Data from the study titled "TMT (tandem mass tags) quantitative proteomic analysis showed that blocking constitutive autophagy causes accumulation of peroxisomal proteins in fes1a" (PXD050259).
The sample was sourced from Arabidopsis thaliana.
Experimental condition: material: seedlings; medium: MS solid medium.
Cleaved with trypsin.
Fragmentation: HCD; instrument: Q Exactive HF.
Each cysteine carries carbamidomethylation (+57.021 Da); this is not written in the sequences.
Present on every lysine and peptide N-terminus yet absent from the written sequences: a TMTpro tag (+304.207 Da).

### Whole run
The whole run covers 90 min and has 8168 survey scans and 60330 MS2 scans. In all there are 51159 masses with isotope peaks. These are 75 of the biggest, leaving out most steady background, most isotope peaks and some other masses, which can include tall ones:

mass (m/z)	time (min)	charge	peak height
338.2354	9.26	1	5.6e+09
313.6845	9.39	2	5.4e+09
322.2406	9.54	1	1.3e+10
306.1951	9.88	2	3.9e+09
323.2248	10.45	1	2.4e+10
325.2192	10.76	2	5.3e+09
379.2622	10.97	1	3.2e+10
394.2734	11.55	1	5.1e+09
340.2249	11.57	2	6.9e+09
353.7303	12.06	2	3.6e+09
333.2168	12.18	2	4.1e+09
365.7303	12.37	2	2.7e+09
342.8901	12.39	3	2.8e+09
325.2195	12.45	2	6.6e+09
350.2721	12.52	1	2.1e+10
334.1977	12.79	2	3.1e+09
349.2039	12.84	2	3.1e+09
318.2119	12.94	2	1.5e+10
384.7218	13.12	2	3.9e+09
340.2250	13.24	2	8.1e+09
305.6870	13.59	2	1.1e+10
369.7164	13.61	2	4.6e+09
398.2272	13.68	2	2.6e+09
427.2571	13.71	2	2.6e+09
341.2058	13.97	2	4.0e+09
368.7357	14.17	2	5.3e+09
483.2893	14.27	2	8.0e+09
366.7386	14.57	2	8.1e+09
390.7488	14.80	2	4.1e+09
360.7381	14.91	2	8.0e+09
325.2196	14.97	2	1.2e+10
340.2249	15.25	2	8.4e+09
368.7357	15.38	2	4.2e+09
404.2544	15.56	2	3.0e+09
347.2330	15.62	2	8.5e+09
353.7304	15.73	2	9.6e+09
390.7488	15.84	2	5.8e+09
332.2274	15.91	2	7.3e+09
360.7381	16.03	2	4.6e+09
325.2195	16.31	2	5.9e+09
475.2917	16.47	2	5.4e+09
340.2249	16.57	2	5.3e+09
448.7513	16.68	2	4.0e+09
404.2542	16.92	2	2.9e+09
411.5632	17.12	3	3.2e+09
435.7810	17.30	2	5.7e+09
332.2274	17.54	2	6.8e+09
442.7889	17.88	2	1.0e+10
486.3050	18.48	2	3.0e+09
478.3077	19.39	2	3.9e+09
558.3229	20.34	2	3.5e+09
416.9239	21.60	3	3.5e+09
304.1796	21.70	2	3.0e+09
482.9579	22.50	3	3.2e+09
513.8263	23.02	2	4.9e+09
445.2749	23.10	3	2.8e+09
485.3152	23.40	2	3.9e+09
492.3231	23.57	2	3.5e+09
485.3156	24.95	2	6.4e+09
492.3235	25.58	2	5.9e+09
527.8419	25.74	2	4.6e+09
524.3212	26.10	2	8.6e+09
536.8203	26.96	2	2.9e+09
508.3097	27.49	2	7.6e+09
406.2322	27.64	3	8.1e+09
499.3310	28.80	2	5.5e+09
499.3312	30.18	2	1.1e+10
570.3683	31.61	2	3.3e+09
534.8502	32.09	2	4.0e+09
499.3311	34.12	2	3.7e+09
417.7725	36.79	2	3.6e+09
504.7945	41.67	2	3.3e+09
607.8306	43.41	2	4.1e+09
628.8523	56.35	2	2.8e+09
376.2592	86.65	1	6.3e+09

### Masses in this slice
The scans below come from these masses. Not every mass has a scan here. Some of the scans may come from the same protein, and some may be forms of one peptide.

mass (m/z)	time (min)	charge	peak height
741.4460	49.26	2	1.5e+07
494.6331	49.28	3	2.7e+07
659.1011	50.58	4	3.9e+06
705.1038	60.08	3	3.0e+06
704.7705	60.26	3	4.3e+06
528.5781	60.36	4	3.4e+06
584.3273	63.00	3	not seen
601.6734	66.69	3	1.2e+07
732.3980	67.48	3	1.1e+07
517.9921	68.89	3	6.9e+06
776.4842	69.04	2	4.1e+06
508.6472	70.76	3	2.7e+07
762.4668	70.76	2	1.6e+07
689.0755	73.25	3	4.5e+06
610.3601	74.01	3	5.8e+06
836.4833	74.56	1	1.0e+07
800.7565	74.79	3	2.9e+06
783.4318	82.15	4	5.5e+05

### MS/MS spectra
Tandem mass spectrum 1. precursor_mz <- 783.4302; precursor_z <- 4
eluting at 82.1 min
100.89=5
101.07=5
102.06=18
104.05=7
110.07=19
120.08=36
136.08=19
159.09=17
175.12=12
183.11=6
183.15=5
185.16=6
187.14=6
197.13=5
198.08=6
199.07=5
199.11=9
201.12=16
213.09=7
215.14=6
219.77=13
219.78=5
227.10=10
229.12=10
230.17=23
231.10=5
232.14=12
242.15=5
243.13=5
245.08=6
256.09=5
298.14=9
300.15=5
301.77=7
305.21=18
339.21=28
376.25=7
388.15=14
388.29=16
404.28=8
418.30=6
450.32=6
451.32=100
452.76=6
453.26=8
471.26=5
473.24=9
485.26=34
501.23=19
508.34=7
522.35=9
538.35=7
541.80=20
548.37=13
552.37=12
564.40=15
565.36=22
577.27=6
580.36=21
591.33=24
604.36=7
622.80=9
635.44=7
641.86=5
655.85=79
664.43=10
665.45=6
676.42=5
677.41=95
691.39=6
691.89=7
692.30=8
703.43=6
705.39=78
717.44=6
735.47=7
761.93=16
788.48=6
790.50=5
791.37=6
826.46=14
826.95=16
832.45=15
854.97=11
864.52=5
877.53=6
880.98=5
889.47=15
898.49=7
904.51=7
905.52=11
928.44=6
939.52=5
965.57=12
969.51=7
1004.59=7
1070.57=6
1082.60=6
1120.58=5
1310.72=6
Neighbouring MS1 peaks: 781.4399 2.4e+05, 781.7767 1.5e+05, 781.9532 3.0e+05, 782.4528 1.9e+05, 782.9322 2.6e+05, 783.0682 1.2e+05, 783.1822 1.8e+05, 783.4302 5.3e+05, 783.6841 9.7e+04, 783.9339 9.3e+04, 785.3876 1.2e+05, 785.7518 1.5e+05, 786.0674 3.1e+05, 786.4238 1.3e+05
Hits: no reliable match

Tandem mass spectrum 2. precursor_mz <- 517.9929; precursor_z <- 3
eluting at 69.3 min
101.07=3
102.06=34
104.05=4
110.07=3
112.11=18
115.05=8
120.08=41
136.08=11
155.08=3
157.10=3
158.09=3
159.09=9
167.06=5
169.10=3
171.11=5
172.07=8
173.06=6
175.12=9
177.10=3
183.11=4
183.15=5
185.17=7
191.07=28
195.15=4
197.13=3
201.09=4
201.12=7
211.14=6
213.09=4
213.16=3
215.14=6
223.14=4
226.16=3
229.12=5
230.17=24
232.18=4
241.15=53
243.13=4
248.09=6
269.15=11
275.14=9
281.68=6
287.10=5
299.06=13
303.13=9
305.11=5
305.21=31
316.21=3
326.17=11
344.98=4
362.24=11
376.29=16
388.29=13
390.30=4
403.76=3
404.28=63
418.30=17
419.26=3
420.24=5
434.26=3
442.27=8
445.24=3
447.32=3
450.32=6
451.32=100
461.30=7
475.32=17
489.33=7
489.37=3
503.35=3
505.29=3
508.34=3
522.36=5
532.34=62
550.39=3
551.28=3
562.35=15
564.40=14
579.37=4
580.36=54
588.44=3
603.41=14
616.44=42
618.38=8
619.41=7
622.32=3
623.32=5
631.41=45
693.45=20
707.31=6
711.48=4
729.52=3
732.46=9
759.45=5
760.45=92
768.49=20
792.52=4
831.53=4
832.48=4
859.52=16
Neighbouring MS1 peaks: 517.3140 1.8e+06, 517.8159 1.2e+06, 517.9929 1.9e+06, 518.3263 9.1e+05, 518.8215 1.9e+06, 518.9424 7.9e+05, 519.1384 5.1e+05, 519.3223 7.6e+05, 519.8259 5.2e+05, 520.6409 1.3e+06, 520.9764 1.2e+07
Hits: {"GLGVEVLEK": "99%"}
Interpreted peaks: 451.32: y(1), 226.16: y(1)^2+, 580.36: y(2), 693.45: y(3), 792.52: y(4), 362.24: b(1), 475.32: b(2), 532.34: b(3), 631.41: b(4), 760.45: b(5), 859.52: b(6), 562.35: y(2)-H2O, 281.68: y(2)-H2O^2+, 447.32: a(2), 603.41: a(4), 732.46: a(5), 102.06: imm E, 305.21: whole tag

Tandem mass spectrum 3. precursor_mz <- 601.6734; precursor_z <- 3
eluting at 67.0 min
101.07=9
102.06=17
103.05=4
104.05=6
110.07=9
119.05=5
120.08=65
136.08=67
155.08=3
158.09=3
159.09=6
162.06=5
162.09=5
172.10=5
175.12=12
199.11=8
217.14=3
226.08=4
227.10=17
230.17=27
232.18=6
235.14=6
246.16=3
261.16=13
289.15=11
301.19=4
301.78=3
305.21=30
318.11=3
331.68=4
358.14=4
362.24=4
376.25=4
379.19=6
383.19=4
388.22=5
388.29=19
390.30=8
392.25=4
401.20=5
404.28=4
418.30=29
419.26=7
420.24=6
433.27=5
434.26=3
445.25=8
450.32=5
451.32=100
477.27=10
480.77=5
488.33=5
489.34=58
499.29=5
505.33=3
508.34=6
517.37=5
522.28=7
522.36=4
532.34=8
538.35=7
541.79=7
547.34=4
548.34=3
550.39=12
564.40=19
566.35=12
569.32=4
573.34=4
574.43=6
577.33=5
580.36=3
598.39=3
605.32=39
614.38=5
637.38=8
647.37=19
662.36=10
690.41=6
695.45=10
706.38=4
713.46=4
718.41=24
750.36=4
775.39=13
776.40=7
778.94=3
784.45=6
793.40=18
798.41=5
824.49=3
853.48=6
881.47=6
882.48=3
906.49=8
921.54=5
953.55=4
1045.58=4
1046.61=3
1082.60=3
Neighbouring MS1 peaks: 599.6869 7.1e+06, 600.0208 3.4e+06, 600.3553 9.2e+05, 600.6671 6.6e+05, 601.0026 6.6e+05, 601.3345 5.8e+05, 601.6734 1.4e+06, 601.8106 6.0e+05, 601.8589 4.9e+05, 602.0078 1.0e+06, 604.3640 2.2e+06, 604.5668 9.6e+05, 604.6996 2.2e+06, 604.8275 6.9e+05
Hits: {"QGDTSILFADK": "90%"}
Interpreted peaks: 451.32: y(1), 566.35: y(2), 637.38: y(3), 784.45: y(4), 433.27: b(1), 605.32: b(3), 706.38: b(4), 793.40: b(5), 906.49: b(6), 548.34: y(2)-H2O, 775.39: b(5)-H2O, 577.33: a(3), 101.07: imm Q, 120.08: imm F, 305.21: whole tag
Probably mixed in: DGQLYPEMIK [z=3] - 564.40: y(2), 695.45: y(3), 718.41: b(4), 881.47: b(5), 921.54: y(5)

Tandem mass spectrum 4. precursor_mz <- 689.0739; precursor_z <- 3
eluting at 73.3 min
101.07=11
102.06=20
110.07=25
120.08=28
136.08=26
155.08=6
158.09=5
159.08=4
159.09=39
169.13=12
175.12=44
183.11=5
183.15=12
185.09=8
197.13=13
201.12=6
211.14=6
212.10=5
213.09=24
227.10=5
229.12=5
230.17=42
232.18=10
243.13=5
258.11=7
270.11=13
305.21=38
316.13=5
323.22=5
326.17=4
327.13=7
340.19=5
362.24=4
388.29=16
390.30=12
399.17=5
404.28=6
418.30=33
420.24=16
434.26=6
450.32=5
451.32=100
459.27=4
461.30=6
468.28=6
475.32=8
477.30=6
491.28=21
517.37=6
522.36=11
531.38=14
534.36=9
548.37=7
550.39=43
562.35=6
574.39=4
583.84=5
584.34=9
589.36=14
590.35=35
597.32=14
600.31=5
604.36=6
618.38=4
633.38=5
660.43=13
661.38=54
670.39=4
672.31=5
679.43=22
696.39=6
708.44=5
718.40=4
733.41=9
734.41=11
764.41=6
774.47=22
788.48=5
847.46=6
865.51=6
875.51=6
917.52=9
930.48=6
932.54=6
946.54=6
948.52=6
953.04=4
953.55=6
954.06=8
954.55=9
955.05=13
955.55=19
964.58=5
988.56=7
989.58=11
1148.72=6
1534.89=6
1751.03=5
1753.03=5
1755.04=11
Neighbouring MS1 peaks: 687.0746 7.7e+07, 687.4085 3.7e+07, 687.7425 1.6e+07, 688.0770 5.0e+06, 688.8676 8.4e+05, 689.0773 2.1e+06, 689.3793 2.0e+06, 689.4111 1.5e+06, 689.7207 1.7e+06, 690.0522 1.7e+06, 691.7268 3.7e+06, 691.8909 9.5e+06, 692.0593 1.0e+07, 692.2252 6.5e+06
Hits: {"LIEQEAIELKDR": "90%"}
Interpreted peaks: 175.12: y(1), 964.58: y(5), 418.30: b(1), 531.38: b(2), 660.43: b(3), 788.48: b(4), 917.52: b(5), 988.56: b(6), 158.09: y(1)-NH3, 390.30: a(1), 101.07: imm Q, 102.06: imm E, 305.21: whole tag

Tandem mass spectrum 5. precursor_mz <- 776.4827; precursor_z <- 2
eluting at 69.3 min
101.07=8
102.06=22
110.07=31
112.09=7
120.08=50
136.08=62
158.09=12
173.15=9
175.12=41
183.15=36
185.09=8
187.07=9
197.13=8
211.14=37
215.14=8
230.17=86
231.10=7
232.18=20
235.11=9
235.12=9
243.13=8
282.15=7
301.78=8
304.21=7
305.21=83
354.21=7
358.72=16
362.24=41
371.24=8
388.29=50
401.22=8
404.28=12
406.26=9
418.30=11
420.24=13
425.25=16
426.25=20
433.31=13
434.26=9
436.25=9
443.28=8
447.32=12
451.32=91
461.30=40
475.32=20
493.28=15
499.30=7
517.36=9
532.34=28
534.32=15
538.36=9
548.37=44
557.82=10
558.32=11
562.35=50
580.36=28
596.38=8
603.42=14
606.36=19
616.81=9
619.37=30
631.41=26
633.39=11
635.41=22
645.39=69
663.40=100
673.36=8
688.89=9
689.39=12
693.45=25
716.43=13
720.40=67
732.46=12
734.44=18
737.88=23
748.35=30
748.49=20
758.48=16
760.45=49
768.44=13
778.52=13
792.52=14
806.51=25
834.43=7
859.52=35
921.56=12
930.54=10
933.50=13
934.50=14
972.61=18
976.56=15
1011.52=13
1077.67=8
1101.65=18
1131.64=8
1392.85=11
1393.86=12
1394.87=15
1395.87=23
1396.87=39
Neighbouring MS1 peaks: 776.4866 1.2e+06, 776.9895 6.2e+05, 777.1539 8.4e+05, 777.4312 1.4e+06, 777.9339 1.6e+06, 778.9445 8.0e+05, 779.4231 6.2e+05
The same neutral mass as scan 2, at another charge and at about the same time. Recurring here: that scan's b(3), b(4), b(5), b(6), y(1), y(2), y(3) and y(4).
Hits: {"GLGVEVLEK": "99%"}
Interpreted peaks: 451.32: y(1), 580.36: y(2), 693.45: y(3), 792.52: y(4), 921.56: y(5), 362.24: b(1), 475.32: b(2), 532.34: b(3), 631.41: b(4), 760.45: b(5), 859.52: b(6), 972.61: b(7), 1101.65: b(8), 433.31: y(1)-H2O, 562.35: y(2)-H2O, 447.32: a(2), 603.42: a(4), 732.46: a(5), 102.06: imm E, 305.21: whole tag

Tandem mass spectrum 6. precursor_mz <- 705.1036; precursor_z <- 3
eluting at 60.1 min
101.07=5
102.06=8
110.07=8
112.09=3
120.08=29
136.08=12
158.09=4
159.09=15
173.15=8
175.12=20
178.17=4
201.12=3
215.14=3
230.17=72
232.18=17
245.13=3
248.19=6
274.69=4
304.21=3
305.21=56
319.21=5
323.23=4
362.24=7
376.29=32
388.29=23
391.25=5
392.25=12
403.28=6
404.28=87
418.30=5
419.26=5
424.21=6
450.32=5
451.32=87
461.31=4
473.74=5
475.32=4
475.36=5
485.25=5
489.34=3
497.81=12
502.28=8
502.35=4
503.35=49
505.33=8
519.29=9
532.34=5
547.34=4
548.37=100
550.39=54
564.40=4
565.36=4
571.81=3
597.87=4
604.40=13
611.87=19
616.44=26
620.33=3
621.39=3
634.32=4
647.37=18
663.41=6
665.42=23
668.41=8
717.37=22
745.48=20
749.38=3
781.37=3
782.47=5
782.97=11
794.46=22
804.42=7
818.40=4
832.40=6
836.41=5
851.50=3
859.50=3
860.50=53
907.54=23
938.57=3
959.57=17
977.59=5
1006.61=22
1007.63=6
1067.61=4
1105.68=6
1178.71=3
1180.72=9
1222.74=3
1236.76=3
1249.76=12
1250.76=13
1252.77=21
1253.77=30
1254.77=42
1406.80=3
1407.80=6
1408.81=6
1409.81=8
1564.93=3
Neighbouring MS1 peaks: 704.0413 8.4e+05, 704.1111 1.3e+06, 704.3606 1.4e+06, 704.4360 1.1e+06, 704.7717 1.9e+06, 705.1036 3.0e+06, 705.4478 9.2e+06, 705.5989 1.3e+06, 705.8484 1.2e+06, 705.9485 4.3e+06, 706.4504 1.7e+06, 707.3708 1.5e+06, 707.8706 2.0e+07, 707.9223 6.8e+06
Hits: {"GKAEVELLDPK via the M+2 peak": "99%"}
Interpreted peaks: 451.32: y(1), 548.37: y(2), 274.69: y(2)^2+, 362.24: b(1), 497.81: b(4)^2+, 1222.74: b(6), 611.87: b(6)^2+, 668.41: b(7)^2+, 782.47: b(9)^2+, 977.59: b(4)-NH3, 102.06: imm E, 305.21: whole tag, 782.97: b(9)^2+ isotope

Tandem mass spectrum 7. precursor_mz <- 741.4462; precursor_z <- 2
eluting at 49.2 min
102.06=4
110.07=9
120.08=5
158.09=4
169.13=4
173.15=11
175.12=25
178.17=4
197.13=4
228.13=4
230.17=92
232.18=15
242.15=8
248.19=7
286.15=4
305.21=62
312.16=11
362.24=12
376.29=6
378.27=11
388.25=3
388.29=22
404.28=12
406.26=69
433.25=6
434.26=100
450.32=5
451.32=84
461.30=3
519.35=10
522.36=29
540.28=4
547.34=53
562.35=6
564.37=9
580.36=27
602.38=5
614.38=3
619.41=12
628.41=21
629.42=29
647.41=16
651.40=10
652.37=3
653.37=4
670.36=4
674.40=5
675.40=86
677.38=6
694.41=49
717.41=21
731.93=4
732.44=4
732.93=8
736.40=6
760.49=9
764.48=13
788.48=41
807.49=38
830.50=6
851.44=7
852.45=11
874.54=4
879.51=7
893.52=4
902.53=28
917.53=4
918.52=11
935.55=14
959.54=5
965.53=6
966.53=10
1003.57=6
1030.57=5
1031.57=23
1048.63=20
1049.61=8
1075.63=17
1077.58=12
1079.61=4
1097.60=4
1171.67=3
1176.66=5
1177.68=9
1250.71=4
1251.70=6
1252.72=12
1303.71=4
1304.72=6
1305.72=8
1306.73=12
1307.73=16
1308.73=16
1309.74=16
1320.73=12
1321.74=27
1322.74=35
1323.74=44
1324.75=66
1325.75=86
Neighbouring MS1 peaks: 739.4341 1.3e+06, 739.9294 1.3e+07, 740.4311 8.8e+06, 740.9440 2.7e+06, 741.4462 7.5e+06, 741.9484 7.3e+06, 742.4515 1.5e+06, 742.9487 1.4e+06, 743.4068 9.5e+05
Hits: {"ELQLNEK": "99%"}
Interpreted peaks: 451.32: y(1), 580.36: y(2), 694.41: y(3), 807.49: y(4), 935.55: y(5), 1048.63: y(6), 434.26: b(1), 547.34: b(2), 675.40: b(3), 788.48: b(4), 902.53: b(5), 1031.57: b(6), 562.35: y(2)-H2O, 677.38: y(3)-NH3, 917.53: y(5)-H2O, 918.52: y(5)-NH3, 406.26: a(1), 519.35: a(2), 647.41: a(3), 760.49: a(4), 874.54: a(5), 1003.57: a(6), 732.44: precursor-H2O^2+, 732.93: precursor-NH3^2+, 102.06: imm E, 305.21: whole tag

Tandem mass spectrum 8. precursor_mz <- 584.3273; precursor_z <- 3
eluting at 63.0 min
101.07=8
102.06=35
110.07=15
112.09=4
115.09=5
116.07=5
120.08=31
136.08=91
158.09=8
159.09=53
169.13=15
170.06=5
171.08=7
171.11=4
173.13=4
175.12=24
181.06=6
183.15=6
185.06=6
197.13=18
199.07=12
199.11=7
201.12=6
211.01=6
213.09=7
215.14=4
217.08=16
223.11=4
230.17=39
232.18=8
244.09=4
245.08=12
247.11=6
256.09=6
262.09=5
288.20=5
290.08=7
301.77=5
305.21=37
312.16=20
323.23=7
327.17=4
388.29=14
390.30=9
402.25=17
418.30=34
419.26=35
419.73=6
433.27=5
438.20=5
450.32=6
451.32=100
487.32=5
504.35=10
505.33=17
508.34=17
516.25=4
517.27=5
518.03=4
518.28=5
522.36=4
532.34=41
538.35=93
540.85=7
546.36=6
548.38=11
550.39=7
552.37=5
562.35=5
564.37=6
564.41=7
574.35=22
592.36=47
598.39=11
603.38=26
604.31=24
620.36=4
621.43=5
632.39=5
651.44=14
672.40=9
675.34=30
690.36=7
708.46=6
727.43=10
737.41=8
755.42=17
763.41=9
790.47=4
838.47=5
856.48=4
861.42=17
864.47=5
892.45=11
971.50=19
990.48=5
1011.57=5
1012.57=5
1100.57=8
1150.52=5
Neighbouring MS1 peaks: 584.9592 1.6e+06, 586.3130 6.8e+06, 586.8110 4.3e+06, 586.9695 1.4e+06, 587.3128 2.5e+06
Hits: {"LSSYTDELSK": "99%"}
Interpreted peaks: 451.32: y(1), 538.35: y(2), 651.44: y(3), 418.30: b(1), 505.33: b(2), 592.36: b(3), 755.42: b(4), 856.48: b(5), 971.50: b(6), 487.32: b(2)-H2O, 574.35: b(3)-H2O, 737.41: b(4)-H2O, 838.47: b(5)-H2O, 390.30: a(1), 564.37: a(3), 727.43: a(4), 102.06: imm E, 136.08: imm Y, 305.21: whole tag
Probably mixed in: NLACEWASDNIR [z=3] - 175.12: y(1), 288.20: y(2), 402.25: y(3), 517.27: y(4), 532.34: b(2), 603.38: b(3), 604.31: y(5), 675.34: y(6), 763.41: b(4), 861.42: y(7), 892.45: b(5)

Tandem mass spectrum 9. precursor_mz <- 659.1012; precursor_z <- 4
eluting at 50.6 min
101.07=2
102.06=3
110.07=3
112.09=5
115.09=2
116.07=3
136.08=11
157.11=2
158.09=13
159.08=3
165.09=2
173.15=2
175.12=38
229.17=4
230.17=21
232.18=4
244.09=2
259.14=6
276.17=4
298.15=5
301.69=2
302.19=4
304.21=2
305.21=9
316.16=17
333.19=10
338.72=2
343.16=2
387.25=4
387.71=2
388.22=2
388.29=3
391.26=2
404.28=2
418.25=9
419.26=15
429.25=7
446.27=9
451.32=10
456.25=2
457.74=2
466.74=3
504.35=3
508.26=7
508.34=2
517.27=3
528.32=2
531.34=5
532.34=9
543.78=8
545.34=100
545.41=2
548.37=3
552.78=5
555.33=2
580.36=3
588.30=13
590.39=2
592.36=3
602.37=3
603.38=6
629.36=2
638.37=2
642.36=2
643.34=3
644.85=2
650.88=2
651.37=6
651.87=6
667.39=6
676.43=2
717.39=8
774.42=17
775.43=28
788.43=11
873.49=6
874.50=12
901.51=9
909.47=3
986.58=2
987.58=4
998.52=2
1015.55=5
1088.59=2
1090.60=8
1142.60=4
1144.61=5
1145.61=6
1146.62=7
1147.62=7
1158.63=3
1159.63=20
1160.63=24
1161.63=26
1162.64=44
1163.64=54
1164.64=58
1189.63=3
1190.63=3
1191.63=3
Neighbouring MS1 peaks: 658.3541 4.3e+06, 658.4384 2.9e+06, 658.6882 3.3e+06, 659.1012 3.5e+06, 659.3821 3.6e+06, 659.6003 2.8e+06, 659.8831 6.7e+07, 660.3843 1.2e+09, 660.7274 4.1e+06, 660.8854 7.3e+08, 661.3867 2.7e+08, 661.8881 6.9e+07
Hits: {"ASSHSSATAALQSEYGLSEK via the M+1 peak": "80%"}
Interpreted peaks: 451.32: y(1), 580.36: y(2), 667.39: y(3), 419.26: y(5)^2+, 387.71: b(5)^2+, 466.74: b(7)^2+, 517.27: b(8)^2+, 552.78: b(9)^2+, 588.30: b(10)^2+, 644.85: b(11)^2+, 457.74: b(7)-H2O^2+, 508.26: b(8)-H2O^2+, 543.78: b(9)-H2O^2+, 101.07: imm Q, 102.06: imm E, 110.07: imm H, 136.08: imm Y, 305.21: whole tag

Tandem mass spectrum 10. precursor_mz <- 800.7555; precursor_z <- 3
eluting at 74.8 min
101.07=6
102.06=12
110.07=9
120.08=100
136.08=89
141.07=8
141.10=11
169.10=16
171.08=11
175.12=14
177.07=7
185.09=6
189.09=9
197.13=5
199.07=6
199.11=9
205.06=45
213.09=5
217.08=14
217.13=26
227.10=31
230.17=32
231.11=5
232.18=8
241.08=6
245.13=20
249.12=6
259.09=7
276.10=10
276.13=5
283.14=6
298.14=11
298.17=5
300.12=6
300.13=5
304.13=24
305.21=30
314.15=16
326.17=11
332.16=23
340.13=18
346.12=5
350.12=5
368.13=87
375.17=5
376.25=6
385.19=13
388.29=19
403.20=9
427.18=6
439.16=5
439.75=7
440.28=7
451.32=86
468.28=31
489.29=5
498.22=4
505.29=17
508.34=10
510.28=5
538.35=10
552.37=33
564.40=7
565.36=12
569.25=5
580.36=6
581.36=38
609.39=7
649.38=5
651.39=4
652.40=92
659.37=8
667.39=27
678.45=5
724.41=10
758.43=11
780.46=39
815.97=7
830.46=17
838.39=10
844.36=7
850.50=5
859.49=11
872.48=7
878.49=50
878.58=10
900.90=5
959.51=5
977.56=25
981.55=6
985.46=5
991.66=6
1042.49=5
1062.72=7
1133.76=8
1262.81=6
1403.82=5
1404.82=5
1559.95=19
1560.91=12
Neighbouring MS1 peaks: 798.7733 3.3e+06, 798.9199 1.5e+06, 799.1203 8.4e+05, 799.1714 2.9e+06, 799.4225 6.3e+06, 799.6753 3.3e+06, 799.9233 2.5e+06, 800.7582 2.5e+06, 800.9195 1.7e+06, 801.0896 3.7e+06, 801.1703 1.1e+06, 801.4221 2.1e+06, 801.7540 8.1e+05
Hits: {"YIAPEVFTSEEYDTK": "99%"}
Interpreted peaks: 451.32: y(1), 552.37: y(2), 667.39: y(3), 830.46: y(4), 468.28: b(1), 581.36: b(2), 652.40: b(3), 878.49: b(5), 977.56: b(6), 649.38: y(3)-H2O, 440.28: a(1), 850.50: a(5), 298.14: APE internal, 326.17: PEV internal, 346.12: SEE internal, 102.06: imm E, 120.08: imm F, 136.08: imm Y, 305.21: whole tag

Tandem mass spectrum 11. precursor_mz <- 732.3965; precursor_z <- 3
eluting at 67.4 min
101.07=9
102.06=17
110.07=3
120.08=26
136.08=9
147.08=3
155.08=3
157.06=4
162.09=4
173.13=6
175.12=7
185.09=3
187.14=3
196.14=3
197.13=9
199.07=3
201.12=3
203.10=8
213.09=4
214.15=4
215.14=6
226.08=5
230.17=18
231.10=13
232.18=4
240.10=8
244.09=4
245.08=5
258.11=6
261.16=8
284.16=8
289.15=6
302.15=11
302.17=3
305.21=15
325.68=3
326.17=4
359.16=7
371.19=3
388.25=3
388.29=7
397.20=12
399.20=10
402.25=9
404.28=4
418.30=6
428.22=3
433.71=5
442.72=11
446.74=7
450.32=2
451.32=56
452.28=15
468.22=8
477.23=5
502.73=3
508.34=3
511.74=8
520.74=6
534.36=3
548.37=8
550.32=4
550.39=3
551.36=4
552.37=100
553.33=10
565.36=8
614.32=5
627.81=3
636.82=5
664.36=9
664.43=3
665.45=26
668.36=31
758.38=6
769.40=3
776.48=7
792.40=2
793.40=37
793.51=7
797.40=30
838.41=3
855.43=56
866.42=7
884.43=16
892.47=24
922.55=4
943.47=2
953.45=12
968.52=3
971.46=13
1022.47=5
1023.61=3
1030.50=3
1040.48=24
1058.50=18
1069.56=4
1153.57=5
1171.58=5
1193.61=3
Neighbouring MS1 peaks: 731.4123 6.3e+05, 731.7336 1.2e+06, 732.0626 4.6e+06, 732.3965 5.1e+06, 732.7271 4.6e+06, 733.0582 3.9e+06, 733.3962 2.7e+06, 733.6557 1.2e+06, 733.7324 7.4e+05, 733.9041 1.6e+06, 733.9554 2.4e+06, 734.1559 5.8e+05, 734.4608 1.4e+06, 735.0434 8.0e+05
Hits: {"FTDESSSLTEQITK via the M+1 peak": "99%"}
Interpreted peaks: 451.32: y(1), 552.37: y(2), 665.45: y(3), 793.51: y(4), 922.55: y(5), 452.28: b(1), 553.33: b(2), 668.36: b(3), 797.40: b(4), 884.43: b(5), 971.46: b(6), 1058.50: b(7), 1171.58: b(8), 534.36: y(2)-H2O, 776.48: y(4)-NH3, 388.25: y(4)-H2O^2+, 866.42: b(5)-H2O, 953.45: b(6)-H2O, 1040.48: b(7)-H2O, 1153.57: b(8)-H2O, 769.40: a(4), 943.47: a(6), 1030.50: a(7), 173.13: SL-CO internal, 187.14: LT-CO internal, 197.13: LT-H2O internal, 201.12: SL internal, 203.10: TE-CO internal, 213.09: TE-H2O internal, 215.14: LT internal, 231.10: TE internal, 240.10: EQ-H2O internal, 245.08: DE internal, 258.11: EQ internal, 284.16: SLT-H2O internal, 302.17: SLT internal, 359.16: TEQ internal, 371.19: EQI internal, 101.07: imm Q, 102.06: imm E, 120.08: imm F, 305.21: whole tag

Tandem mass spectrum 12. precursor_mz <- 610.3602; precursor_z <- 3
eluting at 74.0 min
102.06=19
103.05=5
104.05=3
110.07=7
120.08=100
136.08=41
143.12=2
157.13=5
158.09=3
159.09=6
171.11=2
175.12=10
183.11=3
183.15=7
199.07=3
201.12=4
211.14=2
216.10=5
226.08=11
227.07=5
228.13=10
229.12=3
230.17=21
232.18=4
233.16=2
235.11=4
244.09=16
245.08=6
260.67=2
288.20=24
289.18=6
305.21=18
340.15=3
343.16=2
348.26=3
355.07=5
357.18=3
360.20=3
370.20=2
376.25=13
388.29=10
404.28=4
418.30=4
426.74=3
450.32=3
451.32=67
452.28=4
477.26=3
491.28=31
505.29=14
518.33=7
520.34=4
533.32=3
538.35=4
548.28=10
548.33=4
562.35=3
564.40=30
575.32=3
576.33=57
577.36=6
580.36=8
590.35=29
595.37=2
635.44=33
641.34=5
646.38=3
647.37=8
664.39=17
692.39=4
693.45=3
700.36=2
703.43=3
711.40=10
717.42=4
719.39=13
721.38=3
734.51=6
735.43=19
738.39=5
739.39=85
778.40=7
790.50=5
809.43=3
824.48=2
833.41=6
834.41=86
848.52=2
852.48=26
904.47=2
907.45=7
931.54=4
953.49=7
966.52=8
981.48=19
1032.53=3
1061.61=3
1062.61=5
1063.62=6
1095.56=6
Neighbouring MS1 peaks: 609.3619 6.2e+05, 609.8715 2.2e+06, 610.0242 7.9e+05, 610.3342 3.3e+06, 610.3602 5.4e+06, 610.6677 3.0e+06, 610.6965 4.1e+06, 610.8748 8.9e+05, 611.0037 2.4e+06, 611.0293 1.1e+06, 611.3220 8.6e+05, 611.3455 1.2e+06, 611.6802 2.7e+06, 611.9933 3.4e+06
Hits: {"AEAYLNEVALK": "99%"}
Interpreted peaks: 451.32: y(1), 564.40: y(2), 635.44: y(3), 734.51: y(4), 376.25: b(1), 505.29: b(2), 576.33: b(3), 739.39: b(4), 852.48: b(5), 966.52: b(6), 1095.56: b(7), 721.38: b(4)-H2O, 348.26: a(1), 548.33: a(3), 711.40: a(4), 824.48: a(5), 343.16: NEV internal, 357.18: LNE internal, 102.06: imm E, 136.08: imm Y, 305.21: whole tag

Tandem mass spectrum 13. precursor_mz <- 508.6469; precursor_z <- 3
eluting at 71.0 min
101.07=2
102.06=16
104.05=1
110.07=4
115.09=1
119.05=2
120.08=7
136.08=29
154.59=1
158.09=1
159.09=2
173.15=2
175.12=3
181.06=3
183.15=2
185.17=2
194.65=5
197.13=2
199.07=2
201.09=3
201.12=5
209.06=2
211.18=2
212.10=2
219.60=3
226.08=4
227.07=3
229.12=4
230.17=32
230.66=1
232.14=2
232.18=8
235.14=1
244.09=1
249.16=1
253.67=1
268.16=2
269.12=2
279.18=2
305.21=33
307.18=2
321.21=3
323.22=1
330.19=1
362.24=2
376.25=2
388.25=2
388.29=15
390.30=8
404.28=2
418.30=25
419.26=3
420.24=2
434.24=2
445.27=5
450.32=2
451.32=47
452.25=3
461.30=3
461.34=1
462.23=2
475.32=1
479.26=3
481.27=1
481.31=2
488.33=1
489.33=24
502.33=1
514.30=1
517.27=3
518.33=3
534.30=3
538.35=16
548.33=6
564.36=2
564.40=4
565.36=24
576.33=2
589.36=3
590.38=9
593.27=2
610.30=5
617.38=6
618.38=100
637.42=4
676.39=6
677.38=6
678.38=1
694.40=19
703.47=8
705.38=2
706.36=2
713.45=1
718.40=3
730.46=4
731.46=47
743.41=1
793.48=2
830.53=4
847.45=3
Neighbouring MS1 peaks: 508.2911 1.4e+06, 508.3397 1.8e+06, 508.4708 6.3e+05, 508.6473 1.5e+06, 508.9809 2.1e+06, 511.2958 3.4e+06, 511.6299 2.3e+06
Hits: {"IAELVENK": "99%"}
Interpreted peaks: 451.32: y(1), 565.36: y(2), 694.40: y(3), 793.48: y(4), 418.30: b(1), 489.33: b(2), 618.38: b(3), 731.46: b(4), 830.53: b(5), 548.33: y(2)-NH3, 676.39: y(3)-H2O, 677.38: y(3)-NH3, 445.27: y(5)-NH3^2+, 713.45: b(4)-H2O, 390.30: a(1), 461.34: a(2), 590.38: a(3), 703.47: a(4), 201.09: AE internal, 201.12: VE-CO internal, 226.08: EN-H2O internal, 229.12: VE internal, 244.09: EN internal, 102.06: imm E, 305.21: whole tag

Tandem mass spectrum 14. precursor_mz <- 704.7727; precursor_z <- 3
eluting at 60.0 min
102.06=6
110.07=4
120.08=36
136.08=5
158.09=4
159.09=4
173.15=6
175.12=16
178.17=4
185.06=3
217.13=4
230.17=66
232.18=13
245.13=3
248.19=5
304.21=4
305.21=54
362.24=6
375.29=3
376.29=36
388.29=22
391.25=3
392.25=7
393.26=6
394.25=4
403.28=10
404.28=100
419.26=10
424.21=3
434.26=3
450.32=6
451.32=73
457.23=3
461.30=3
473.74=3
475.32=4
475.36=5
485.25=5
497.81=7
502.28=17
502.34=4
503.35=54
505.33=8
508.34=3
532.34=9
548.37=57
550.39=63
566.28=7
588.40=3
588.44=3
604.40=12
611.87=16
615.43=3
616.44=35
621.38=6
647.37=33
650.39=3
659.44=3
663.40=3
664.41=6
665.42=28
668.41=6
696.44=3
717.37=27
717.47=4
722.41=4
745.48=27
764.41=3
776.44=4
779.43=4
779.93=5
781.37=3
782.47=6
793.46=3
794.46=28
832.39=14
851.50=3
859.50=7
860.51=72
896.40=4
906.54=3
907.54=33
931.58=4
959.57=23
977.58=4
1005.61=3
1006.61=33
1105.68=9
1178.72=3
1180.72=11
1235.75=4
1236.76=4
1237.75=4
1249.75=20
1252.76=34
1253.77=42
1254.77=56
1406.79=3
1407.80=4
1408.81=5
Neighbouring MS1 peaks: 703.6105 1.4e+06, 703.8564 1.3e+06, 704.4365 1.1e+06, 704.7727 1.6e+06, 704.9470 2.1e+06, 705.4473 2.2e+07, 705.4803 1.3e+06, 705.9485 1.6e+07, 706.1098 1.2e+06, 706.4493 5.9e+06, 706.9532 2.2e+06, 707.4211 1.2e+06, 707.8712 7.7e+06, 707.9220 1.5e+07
Hits: {"GKAEVELLDPK via the M+1 peak": "65%"}
Interpreted peaks: 451.32: y(1), 548.37: y(2), 663.40: y(3), 362.24: b(1), 497.81: b(4)^2+, 611.87: b(6)^2+, 668.41: b(7)^2+, 782.47: b(9)^2+, 102.06: imm E, 305.21: whole tag

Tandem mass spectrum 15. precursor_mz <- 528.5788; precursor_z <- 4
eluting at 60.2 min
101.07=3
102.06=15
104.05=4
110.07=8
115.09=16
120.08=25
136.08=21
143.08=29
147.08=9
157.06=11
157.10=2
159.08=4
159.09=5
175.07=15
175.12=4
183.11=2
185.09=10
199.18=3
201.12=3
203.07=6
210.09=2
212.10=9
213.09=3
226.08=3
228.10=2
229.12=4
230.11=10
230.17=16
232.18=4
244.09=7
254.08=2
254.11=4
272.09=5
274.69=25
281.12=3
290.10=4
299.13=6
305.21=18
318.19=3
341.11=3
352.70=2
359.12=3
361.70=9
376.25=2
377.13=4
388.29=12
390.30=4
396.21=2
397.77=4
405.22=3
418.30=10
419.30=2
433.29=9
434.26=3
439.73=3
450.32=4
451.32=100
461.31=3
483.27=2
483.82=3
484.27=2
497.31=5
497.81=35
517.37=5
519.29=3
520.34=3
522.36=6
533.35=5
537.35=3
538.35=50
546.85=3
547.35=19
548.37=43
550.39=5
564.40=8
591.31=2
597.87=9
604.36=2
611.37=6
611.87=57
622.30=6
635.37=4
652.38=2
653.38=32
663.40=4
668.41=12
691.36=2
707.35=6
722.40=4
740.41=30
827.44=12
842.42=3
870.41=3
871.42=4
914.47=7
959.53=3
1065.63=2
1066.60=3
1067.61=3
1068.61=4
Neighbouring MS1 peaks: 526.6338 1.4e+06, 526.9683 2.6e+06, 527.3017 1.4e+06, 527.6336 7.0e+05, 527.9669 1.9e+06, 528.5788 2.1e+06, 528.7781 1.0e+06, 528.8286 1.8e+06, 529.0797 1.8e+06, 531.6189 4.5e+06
Hits: {"GKAEVELLDPK": "99%"}
Interpreted peaks: 451.32: y(1), 548.37: y(2), 274.69: y(2)^2+, 663.40: y(3), 397.77: b(2)^2+, 433.29: b(3)^2+, 497.81: b(4)^2+, 547.35: b(5)^2+, 611.87: b(6)^2+, 668.41: b(7)^2+, 102.06: imm E, 305.21: whole tag

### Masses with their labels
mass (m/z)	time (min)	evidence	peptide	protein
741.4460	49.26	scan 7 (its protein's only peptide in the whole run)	ELQLNEK	alpha-mannosidase (A0A7G2EPI2) (rests on one peptide)
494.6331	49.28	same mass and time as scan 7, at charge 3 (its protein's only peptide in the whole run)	ELQLNEK	alpha-mannosidase (A0A7G2EPI2) (rests on one peptide)
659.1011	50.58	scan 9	ASSHSSATAALQSEYGLSEK via the M+1 peak (uncertain)	GYRA, if the peptide is right
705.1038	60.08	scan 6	GKAEVELLDPK via the M+2 peak	GYRA
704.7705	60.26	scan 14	GKAEVELLDPK via the M+1 peak (uncertain)	GYRA, if the peptide is right
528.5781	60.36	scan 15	GKAEVELLDPK	GYRA
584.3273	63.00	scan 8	LSSYTDELSK	SR1IP1
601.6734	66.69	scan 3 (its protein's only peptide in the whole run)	QGDTSILFADK	hypothetical protein (A0A178UGH0) (rests on one peptide)
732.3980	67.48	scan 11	FTDESSSLTEQITK via the M+1 peak	GYRA
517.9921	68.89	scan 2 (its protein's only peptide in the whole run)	GLGVEVLEK	DPL1 (rests on one peptide)
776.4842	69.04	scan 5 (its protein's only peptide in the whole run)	GLGVEVLEK	DPL1 (rests on one peptide)
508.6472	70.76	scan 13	IAELVENK	GYRA
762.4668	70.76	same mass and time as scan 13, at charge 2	IAELVENK	GYRA
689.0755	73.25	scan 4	LIEQEAIELKDR	GYRA
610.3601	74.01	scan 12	AEAYLNEVALK	SR1IP1
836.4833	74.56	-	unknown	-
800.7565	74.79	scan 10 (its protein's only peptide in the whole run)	YIAPEVFTSEEYDTK	BHP (rests on one peptide)
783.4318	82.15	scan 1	unknown	-

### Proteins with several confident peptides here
- Scans 4, 6, 11, 13 and 15: 4 peptides of DNA gyrase subunit A, chloroplastic/mitochondrial (GYRA, Q9CAF6). These scans cover residues 338-348, 372-379, 535-548 and 562-573 of its 950 residues. Scans 9 and 14 may belong here too.
- Scans 8 and 12: 2 peptides of BTB/POZ domain-containing protein SR1IP1 (SR1IP1, Q66GP0). These scans cover residues 124-134 and 501-510 of its 604 residues.